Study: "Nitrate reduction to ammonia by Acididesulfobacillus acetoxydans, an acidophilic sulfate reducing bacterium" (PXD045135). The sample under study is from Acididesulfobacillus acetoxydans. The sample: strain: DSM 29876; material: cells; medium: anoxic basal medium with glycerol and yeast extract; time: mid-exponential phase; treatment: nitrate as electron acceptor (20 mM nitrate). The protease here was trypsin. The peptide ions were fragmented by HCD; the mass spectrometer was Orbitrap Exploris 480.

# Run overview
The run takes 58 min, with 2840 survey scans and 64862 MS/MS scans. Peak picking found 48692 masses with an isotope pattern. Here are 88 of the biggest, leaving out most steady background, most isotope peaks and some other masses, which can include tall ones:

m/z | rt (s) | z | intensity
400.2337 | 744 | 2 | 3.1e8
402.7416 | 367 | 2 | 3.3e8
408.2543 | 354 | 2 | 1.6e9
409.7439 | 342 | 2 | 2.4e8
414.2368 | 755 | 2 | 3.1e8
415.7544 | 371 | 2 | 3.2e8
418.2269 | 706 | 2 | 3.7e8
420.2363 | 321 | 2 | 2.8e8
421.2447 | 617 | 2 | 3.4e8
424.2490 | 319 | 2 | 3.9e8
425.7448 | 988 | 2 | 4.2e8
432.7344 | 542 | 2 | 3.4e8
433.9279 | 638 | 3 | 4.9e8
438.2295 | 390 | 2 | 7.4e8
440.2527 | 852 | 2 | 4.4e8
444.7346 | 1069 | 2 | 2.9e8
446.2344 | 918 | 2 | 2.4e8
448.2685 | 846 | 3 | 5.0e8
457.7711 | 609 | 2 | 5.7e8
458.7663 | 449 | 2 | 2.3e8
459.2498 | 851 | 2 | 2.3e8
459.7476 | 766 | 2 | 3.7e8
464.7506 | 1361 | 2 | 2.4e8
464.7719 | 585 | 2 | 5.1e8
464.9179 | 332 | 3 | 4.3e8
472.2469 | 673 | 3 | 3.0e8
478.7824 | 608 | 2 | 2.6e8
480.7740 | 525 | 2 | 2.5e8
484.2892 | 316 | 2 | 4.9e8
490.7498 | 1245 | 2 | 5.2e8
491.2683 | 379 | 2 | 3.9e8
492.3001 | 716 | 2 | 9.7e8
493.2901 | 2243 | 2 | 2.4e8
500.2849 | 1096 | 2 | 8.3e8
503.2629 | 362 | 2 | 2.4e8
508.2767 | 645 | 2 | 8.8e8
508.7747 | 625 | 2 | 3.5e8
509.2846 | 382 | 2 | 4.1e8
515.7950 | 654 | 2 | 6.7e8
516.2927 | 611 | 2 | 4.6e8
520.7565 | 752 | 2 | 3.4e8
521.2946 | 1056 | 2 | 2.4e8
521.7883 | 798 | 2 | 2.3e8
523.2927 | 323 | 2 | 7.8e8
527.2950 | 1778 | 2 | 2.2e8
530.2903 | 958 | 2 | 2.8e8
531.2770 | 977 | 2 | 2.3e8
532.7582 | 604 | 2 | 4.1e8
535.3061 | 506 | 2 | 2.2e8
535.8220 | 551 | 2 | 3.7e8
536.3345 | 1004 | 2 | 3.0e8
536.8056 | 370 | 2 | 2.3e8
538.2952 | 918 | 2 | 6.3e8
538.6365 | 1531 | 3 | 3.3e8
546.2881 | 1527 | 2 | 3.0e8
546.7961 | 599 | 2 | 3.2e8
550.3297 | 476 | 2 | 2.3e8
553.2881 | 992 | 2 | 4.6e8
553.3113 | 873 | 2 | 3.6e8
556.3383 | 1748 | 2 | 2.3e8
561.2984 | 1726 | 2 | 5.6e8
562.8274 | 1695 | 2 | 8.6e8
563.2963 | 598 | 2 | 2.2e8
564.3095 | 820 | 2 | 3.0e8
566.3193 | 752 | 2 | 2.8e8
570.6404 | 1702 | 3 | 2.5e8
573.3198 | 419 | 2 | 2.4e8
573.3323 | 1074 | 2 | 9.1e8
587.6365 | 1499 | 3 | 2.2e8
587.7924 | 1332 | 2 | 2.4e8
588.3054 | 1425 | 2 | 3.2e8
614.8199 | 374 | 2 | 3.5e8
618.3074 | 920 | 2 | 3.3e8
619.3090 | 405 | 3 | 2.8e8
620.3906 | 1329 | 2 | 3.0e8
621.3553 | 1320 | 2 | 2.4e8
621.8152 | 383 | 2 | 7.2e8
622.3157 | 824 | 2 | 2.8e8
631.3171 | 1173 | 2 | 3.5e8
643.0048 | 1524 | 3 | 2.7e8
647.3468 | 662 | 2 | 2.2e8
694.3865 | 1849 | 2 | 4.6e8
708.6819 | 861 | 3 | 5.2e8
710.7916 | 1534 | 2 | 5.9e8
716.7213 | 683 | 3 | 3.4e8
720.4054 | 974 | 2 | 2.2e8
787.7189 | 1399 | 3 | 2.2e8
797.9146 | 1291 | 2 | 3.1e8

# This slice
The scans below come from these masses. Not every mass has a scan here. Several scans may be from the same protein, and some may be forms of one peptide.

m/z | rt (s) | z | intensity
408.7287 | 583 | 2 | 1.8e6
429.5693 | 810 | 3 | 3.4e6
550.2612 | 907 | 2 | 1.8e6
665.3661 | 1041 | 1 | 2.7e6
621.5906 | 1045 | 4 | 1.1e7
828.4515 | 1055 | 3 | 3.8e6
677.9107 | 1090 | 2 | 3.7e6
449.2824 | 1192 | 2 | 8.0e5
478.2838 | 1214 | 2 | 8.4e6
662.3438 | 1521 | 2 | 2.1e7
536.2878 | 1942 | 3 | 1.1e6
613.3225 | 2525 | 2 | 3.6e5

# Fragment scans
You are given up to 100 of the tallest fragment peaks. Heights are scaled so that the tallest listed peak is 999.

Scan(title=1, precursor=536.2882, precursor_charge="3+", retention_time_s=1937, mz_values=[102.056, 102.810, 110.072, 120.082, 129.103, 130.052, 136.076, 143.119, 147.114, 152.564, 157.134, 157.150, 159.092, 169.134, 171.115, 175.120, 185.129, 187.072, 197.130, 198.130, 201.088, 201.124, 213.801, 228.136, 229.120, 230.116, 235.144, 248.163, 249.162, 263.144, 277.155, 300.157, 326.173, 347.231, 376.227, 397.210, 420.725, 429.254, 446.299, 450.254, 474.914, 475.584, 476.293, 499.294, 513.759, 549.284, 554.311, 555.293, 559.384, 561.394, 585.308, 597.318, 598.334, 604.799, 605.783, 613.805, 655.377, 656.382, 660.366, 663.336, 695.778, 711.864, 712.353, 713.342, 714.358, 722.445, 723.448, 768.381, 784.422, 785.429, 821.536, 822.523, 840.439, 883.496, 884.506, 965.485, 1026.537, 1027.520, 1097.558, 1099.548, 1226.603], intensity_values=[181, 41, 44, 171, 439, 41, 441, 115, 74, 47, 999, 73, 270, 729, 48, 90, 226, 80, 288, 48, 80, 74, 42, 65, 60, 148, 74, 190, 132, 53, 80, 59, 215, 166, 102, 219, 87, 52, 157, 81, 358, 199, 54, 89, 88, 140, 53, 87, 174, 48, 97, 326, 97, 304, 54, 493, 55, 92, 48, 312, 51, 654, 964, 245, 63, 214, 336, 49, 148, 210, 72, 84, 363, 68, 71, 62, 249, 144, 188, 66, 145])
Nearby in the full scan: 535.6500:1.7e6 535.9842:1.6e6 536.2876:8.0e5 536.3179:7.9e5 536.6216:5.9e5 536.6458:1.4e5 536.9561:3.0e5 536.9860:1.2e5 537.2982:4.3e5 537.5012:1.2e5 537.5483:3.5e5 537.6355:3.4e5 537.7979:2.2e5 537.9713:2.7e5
Best match: AIPVEAWKDFQFR
Confidence in the match: confident
Matched peaks:
a2 157.134
y5 712.353
int. PV-CO 169.134
y11^2 711.864
y9^2 613.805
y6 840.439
y11^3 474.914
y4 597.318
y10^2 663.336
y9-H2O^2 604.799
int. PV 197.130
immonium W 159.092
b2 185.129
int. PVEA 397.210
int. PVE 326.173
y8 1097.558
immonium E 102.056
immonium F 120.082
y9 1226.603
y8^2 549.284
y1 175.120
y7^2 513.759
y6^2 420.725
int. EA 201.088
int. VE-CO 201.124
int. VE 229.120
int. VEA 300.157
Probably mixed in: GLKAEVGEVYLVVTK, charge 3, m/z 535.65; its peaks: y1 147.114, b2 171.115, y2 248.163, y3 347.231, y4 446.299, y5 559.384, b7 655.377, y6 722.445, b8 784.422, b9 883.496

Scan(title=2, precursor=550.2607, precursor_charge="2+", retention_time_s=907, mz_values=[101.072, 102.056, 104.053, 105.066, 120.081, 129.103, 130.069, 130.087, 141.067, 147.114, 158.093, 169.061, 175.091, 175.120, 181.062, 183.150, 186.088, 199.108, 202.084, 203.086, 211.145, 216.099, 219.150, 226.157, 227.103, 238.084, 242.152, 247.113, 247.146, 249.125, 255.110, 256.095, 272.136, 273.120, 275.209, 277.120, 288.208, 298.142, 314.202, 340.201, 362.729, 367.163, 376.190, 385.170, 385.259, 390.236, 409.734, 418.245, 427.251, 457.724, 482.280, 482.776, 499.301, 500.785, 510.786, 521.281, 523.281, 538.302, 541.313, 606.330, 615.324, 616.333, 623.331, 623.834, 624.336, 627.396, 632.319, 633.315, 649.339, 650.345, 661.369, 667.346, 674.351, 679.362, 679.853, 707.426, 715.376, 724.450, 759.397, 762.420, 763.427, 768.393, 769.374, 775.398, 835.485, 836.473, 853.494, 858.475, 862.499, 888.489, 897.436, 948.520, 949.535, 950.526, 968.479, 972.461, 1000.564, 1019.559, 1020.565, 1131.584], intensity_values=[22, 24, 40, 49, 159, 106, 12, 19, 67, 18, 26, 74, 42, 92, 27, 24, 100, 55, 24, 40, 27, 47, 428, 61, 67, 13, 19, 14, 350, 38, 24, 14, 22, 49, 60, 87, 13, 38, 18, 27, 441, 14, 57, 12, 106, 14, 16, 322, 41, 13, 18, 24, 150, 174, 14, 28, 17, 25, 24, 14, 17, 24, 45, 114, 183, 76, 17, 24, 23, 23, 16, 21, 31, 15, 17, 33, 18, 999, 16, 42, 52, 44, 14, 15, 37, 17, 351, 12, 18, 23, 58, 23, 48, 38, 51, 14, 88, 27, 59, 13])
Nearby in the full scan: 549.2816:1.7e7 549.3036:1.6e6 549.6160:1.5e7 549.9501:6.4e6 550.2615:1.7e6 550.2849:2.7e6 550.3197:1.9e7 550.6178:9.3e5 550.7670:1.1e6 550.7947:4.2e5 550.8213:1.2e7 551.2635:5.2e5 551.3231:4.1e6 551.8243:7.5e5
Best match: MAETESYLR
Confidence in the match: fairly confident
Matched peaks:
y1 175.120
y7 897.436
y6-NH3^2 376.190
y8 968.479
y6 768.393
a2 175.091
b2 203.086
immonium M 104.053
y4-NH3 521.281
y1-NH3 158.093
y4 538.302
immonium E 102.056
y5-H2O 649.339
y5 667.346
y2 288.208
Probably mixed in: ANSQPEASVLQMDKK, charge 3, m/z 549.28; its peaks: y1 147.114, b2 186.088, b3 273.120, y2 275.209, y3 390.236, y6 762.420, y8 948.520, y9 1019.559

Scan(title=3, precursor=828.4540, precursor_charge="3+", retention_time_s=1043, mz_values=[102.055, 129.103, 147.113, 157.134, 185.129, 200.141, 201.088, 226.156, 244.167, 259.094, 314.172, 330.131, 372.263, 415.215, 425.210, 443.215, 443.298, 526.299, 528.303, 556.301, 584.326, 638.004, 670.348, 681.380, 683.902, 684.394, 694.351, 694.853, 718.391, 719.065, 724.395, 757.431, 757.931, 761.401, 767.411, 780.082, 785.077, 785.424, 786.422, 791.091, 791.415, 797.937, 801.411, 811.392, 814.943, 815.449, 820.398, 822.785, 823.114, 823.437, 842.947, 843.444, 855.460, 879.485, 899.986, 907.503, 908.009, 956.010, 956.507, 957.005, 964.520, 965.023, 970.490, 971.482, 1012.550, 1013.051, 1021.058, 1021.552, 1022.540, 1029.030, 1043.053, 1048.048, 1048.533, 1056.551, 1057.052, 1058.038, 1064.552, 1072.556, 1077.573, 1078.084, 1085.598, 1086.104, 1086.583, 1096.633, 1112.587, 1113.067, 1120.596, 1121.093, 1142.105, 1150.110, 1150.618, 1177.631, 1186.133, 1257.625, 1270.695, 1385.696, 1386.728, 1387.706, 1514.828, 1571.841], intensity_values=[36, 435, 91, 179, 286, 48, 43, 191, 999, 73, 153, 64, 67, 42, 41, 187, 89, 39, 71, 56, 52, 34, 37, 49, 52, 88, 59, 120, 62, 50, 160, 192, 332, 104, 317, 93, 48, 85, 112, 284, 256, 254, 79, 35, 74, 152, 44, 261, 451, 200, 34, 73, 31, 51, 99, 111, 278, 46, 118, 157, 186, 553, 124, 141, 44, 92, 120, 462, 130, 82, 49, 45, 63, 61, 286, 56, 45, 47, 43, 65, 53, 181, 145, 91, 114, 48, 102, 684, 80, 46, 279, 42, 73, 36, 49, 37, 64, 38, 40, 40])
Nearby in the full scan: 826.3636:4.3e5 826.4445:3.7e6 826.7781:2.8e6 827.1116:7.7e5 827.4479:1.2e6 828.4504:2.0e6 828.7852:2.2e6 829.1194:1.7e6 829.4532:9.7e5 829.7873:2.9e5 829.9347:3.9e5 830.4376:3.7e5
Best match: LAEELNGKDFGGRPLTVNEAKPK
Confidence in the match: confident
Matched peaks:
y2 244.167
precursor-NH3^3+i 823.114
y1-H2O 129.103
y14^2+i 757.931
b2 185.129
precursor-NH3^3 822.785
y14^2 757.431
y2-H2O 226.156
b4 443.215
y18^2 964.520
a2 157.134
b18^2+i 957.005
b3 314.172
b9 970.490
y19^2 1021.058
b18^2 956.507
y17^2 907.503
b21^2 1120.596
y19-NH3^2+i 1013.051
y1 147.113
y10 1096.633
y4 443.298
y15^2 814.943
a5 528.303
y3 372.263
int. AEE 330.131
b20^2 1056.551
b13^2 694.351
b5 556.301
y20^2 1085.598
y13^2 683.902
y18-NH3^2 956.010
y21^2 1150.110
y19-NH3^2 1012.550
b4-H2O 425.210
b13 1387.706
b6 670.348
immonium E 102.055
b8 855.460

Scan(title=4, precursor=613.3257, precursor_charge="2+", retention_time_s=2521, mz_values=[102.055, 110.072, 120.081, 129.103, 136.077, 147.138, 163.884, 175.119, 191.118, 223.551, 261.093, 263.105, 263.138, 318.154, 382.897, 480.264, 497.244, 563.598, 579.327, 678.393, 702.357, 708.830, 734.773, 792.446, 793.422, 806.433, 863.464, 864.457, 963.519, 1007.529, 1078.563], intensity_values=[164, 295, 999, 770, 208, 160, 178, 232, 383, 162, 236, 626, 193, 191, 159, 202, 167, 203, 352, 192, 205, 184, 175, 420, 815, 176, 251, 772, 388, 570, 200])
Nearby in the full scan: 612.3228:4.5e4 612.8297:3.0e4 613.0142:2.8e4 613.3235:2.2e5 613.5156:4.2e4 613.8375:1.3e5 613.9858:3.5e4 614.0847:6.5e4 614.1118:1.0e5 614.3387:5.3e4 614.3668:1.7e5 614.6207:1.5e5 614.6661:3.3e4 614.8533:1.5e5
Best match: FDVADVVSAFR
Confidence in the match: fairly confident
Matched peaks:
immonium F 120.081
y7 793.422
y8 864.457
b2 263.105
y9 963.519
y5 579.327
y1 175.119
y4 480.264
y10 1078.563
y6 678.393

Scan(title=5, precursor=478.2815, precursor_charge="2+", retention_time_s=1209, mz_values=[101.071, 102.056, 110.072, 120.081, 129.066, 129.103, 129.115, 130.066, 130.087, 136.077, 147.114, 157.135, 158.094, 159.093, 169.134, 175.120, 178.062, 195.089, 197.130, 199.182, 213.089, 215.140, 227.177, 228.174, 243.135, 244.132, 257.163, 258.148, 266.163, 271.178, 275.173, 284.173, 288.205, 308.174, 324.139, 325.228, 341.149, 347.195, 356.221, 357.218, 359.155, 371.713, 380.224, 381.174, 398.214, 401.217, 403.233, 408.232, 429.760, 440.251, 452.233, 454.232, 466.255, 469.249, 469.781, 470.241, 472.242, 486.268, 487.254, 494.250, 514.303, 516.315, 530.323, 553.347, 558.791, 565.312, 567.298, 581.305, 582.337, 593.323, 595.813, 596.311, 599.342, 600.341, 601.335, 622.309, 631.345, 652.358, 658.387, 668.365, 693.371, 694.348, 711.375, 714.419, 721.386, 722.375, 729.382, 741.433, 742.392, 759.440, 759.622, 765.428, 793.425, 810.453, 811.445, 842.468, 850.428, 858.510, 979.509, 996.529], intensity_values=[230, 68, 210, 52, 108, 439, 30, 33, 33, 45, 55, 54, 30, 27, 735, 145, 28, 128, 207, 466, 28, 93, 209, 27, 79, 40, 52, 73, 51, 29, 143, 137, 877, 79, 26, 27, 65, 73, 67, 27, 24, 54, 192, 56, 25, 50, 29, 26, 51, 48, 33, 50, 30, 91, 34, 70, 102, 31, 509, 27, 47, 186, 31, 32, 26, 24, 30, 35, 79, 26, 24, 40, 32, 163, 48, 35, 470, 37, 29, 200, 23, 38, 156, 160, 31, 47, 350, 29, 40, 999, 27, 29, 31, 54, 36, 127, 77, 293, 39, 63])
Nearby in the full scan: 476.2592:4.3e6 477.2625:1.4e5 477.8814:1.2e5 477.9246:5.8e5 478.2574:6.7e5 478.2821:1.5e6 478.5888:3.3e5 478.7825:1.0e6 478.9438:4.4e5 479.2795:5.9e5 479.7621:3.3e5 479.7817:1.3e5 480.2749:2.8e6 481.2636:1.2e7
Best match: LLELPDQK
Confidence in the match: confident
Matched peaks:
y4 487.254
a2 199.182
y1-H2O 129.103
y6 729.382
immonium Q 101.071
b2 227.177
y5 600.341
y6-H2O 711.375
y2 275.173
y7 842.468
y4-H2O 469.249
y2-NH3 258.148
immonium E 102.056
b3 356.221
int. PDQ 341.149
y1 147.114
y2-H2O 257.163
int. LPDQ 454.232
y4^2 244.132
y1-NH3 130.087
Probably mixed in: GALGHWVEIANHK, charge 3, m/z 477.92; its peaks: b2 129.066, y2 284.173, y3 398.214, y5 582.337, b7 721.386, y7 810.453, b8 850.428, y8 996.529

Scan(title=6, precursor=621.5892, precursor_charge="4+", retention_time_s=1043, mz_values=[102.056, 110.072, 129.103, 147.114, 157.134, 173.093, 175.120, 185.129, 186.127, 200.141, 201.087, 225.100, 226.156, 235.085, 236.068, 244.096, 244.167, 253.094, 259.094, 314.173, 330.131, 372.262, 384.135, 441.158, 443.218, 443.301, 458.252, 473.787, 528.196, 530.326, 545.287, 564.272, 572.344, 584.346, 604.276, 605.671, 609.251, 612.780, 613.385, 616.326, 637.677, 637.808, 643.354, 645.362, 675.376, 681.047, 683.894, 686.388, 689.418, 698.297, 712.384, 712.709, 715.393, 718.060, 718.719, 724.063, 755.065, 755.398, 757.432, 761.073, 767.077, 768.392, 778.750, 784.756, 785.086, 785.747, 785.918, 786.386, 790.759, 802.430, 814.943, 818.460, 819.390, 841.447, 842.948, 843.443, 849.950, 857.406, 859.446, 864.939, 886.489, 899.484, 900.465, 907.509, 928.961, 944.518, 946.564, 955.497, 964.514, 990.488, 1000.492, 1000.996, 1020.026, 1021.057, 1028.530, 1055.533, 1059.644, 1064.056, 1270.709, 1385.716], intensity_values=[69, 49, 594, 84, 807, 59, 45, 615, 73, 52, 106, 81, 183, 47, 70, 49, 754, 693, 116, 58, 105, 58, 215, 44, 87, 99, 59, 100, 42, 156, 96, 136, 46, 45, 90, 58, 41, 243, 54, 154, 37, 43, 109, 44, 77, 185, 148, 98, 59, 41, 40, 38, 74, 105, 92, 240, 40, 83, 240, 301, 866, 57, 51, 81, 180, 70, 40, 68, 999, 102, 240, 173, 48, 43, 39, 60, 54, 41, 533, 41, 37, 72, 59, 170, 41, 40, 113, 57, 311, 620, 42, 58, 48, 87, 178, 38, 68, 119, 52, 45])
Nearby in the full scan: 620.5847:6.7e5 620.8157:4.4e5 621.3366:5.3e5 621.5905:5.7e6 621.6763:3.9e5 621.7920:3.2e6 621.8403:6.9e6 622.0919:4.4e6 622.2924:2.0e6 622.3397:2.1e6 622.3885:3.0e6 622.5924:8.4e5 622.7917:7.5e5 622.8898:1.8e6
The same neutral mass as scan 3, at another charge and at about the same time. Recurring here: scan 3's y1, y2, y3, y4, y13^2, y14^2, y15^2 and y17^2.
Best match: LAEELNGKDFGGRPLTVNEAKPK
Confidence in the match: confident
Matched peaks:
y22^3 790.759
y21^3 767.077
a2 157.134
y2 244.167
b2 185.129
y1-H2O 129.103
y20^3 724.063
y14^2 757.432
y15^2 814.943
y19^3 681.047
y2-H2O 226.156
y17^2 907.509
y13^2 683.894
int. EE 259.094
y18^3 643.354
int. AE 201.087
int. AEE 330.131
y4 443.301
y6 686.388
b4 443.218
y1 147.114
b17^2 899.484
immonium E 102.056
int. AE-CO 173.093
y3 372.262
b3 314.173
b16^2 849.950
int. AK 200.141
int. NE 244.096
y5 572.344
Probably mixed in: DHMGSVASPWR, charge 2, m/z 621.79; its peaks: y1 175.120, b2 253.094, b3 384.135, b4 441.158, y3 458.252, y4 545.287, y5 616.326, b7 698.297, y6 715.393, y7 802.430, y8 859.446, y9 990.488

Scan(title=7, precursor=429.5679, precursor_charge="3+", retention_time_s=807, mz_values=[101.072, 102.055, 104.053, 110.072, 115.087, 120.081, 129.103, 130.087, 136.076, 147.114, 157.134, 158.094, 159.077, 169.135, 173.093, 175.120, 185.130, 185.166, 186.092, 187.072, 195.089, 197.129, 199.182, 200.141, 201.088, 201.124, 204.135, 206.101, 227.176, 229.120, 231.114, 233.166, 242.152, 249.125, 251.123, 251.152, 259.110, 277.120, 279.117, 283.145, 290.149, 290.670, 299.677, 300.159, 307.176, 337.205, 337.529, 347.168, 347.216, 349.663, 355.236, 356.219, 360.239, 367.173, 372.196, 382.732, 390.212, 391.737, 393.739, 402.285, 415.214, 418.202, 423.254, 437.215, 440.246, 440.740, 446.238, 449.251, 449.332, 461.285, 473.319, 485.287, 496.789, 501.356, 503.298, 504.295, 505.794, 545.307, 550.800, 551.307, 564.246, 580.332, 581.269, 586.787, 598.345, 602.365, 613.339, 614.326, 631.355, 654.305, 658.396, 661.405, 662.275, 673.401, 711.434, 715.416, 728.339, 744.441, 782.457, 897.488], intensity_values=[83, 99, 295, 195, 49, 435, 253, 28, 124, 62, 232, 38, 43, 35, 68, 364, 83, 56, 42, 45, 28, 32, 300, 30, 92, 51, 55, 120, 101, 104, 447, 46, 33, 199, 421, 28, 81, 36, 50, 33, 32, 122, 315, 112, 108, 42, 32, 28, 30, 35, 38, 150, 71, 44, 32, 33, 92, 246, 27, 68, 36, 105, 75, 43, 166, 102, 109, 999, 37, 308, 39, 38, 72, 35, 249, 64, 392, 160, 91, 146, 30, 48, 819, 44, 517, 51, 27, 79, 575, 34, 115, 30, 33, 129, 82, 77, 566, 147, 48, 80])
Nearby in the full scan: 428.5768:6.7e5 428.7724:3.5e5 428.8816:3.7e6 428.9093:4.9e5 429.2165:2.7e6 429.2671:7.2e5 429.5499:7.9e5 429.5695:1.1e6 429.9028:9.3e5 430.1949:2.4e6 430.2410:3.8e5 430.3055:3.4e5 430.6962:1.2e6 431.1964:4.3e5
Best match: EFIDAIHTGKR
Confidence in the match: confident
Matched peaks:
y8^2 449.251
y5 598.345
immonium F 120.081
y9^2 505.794
y1 175.120
y5^2 299.677
y4 461.285
y7^2 391.737
a2 249.125
immonium H 110.072
y8-H2O^2 440.246
y6^2 356.219
y5-H2O^2 290.670
int. IDA 300.159
y8-NH3^2 440.740
a1 102.055
y6 711.434
b2-H2O 259.110
y8 897.488
y9-H2O^2 496.789
y3 360.239
y5-H2O 580.332
int. DAIH 437.215
y1-NH3 158.094
b2 277.120
y7-H2O^2 382.732
y9^3 337.529
b3-H2O 372.196
y6-H2O^2 347.216

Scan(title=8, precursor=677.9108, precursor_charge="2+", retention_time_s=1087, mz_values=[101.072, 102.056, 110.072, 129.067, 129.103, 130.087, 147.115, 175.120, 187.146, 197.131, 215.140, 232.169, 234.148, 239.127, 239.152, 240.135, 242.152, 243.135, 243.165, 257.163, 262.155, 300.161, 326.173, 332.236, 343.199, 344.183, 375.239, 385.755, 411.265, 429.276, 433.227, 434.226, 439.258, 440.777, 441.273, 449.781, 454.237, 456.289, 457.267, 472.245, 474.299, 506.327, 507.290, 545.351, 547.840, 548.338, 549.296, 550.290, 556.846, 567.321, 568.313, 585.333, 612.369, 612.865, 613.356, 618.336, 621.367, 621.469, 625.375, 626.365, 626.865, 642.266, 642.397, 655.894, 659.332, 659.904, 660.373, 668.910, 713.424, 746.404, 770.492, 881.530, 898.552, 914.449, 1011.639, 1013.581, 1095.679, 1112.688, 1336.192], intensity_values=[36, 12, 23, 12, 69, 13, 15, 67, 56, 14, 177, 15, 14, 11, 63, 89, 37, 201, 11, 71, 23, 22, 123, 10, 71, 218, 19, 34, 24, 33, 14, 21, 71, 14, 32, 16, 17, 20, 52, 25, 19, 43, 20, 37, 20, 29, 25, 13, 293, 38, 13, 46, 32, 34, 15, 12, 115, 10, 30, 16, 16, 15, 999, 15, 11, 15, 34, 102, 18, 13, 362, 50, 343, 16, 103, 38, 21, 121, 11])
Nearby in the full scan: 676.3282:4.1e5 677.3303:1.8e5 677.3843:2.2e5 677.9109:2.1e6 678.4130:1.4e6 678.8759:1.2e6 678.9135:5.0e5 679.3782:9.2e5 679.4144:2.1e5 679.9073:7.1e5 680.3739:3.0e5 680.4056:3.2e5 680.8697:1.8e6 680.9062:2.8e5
Best match: LETLQKPGLLSR
Confidence in the match: confident
Matched peaks:
y6 642.397
y7 770.492
y8 898.552
y10^2 556.846
b3 344.183
b2 243.135
a2 215.140
b3-H2O 326.173
y10 1112.688
y11^2 621.367
y9 1011.639
precursor-H2O^2 668.910
int. TLQ 343.199
b4-H2O 439.258
int. QK 257.163
y1 175.120
b4 457.267
y8-NH3 881.530
b5 585.333
y9^2 506.327
b5-H2O 567.321
y5 545.351
int. LQ 242.152
immonium Q 101.072
y7^2 385.755
y11-NH3^2 612.865
a4 429.276
y11-H2O^2 612.369
y8-NH3^2 441.273
y6-NH3 625.375
y10-NH3^2 548.338
int. ETLQ 472.245
y2 262.155
y10-H2O^2 547.840
y3 375.239
b6 713.424
y8^2 449.781
y8-H2O^2 440.777
immonium E 102.056

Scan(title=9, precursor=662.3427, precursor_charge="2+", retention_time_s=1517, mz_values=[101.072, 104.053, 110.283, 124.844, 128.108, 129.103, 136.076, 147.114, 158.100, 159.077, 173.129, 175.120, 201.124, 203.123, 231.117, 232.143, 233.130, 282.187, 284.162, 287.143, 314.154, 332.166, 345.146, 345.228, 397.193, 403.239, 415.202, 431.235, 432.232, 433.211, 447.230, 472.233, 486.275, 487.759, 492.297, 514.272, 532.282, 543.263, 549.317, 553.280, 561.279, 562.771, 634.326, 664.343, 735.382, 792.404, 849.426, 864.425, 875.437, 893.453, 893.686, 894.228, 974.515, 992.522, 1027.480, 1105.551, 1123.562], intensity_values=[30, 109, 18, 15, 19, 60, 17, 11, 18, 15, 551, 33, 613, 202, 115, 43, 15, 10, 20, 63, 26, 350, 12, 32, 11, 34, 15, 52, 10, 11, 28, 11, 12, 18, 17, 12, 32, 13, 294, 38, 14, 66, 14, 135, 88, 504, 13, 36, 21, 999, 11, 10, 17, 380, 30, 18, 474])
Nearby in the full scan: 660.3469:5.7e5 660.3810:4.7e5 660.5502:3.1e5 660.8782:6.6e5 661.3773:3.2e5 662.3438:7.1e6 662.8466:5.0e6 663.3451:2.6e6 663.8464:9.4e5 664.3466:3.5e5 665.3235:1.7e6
Best match: SIMQAAASNFKR
Confidence in the match: tentative
Matched peaks:
b2 201.124
a2 173.129
b3 332.166
immonium M 104.053
y10-H2O^2 553.280
y1 175.120
immonium Q 101.072
b3-H2O 314.154
y9-H2O 974.515
int. AS 159.077

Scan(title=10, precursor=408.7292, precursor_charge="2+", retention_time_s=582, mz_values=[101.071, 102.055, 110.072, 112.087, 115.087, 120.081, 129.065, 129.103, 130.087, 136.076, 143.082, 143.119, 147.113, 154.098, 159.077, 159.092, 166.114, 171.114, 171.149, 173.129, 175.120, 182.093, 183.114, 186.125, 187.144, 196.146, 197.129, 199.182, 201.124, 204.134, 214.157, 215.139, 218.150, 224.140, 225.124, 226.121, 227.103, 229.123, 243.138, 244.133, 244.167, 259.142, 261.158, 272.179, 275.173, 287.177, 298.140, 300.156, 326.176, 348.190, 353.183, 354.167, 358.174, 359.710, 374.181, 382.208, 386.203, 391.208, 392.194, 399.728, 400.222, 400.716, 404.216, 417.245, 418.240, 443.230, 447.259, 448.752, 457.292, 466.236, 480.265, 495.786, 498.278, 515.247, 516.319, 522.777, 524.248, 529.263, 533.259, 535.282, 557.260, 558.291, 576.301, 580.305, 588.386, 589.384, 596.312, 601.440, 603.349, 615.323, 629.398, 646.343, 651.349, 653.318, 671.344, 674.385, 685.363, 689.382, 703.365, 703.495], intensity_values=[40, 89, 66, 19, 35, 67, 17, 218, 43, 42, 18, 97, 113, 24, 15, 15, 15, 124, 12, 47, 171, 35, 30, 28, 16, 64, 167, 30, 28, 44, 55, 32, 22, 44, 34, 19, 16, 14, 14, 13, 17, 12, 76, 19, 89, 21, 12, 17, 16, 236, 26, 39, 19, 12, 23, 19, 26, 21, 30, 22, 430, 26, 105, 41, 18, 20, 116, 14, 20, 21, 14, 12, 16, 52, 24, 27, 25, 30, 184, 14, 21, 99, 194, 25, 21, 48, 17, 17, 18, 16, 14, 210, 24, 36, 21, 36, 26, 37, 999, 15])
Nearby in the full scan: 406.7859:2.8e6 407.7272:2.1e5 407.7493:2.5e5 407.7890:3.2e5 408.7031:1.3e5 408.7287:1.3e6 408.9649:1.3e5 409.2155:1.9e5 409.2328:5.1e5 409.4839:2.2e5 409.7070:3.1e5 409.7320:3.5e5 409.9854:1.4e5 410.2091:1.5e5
Best match: IGIEEGAK
Confidence in the match: confident
Matched peaks:
y7 703.365
y1-H2O 129.103
y6 646.343
y5 533.259
b2 171.114
y1 147.113
y4 404.216
a2 143.119
y3 275.173
immonium E 102.055
y5-H2O 515.247
y1-NH3 130.087
y2-NH3 201.124
y4-H2O 386.203
y2 218.150
int. GIE 300.156

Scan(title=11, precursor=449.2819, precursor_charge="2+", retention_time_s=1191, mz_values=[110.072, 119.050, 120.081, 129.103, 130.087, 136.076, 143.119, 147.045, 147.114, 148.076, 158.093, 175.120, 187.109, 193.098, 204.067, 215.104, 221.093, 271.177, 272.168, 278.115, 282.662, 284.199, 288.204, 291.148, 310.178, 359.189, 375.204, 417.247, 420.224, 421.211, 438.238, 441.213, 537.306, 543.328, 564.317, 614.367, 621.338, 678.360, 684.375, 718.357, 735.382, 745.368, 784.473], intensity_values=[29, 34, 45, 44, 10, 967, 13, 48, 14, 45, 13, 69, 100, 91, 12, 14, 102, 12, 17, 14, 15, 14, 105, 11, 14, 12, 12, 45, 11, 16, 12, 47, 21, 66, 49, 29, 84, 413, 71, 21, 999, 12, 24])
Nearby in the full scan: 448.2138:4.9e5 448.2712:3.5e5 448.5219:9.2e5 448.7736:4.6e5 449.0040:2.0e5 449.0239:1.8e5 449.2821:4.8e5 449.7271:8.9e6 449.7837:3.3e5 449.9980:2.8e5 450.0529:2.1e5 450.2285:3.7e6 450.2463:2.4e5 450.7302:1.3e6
Best match: LGLAPSALR
Confidence in the match: fairly confident
Matched peaks:
y2 288.204
y1 175.120
y5 543.328
y6 614.367
y8 784.473
y5^2 272.168
b3 284.199
a2 143.119
y1-NH3 158.093
y2-NH3 271.177
Probably mixed in: YGGGFEIR, charge 2, m/z 449.73; its peaks: b2 221.093, b3 278.115, y3 417.247, y4 564.317, y5 621.338, y6 678.360, y7 735.382

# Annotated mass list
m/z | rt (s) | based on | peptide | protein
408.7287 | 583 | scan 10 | IGIEEGAK | Aldehyde dehydrogenase family (A0A8S0VWA3)
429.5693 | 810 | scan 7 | EFIDAIHTGKR | Flagellar Assembly Protein A N-terminal region domain-containing protein (A0A8S0WHV0)
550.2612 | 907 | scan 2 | MAETESYLR | Flagellar Assembly Protein A N-terminal region domain-containing protein (A0A8S0WHV0)
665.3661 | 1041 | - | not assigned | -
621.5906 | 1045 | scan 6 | LAEELNGKDFGGRPLTVNEAKPK | RNA recognition motif. (A.k.a. RRM, RBD, or RNP domain) (A0A8S0XA02)
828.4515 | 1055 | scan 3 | LAEELNGKDFGGRPLTVNEAKPK | RNA recognition motif. (A.k.a. RRM, RBD, or RNP domain) (A0A8S0XA02)
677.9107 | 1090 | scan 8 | LETLQKPGLLSR | Flagellar Assembly Protein A N-terminal region domain-containing protein (A0A8S0WHV0)
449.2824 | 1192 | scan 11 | LGLAPSALR | Flagellar Assembly Protein A N-terminal region domain-containing protein (A0A8S0WHV0)
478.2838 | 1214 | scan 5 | LLELPDQK | Flagellar Assembly Protein A N-terminal region domain-containing protein (A0A8S0WHV0)
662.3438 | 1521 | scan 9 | SIMQAAASNFKR (uncertain) | Aldehyde dehydrogenase family (A0A8S0VWA3), if the peptide is right
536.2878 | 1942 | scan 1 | AIPVEAWKDFQFR | Flagellar Assembly Protein A N-terminal region domain-containing protein (A0A8S0WHV0)
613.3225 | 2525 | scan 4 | FDVADVVSAFR | Aldehyde dehydrogenase family (A0A8S0VWA3)

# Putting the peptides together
- Scans 1, 2, 5, 7, 8 and 11: 6 peptides of Flagellar Assembly Protein A N-terminal region domain-containing protein (DEACI_0234, A0A8S0WHV0). These scans cover residues 22-42, 255-262, 308-320, 484-492 and 502-512 of its 687 residues.
- Scans 4 and 10: 2 peptides of Aldehyde dehydrogenase family (DEACI_1276, A0A8S0VWA3). These scans cover residues 102-112 and 340-347 of its 488 residues. Scan 9 may belong here too.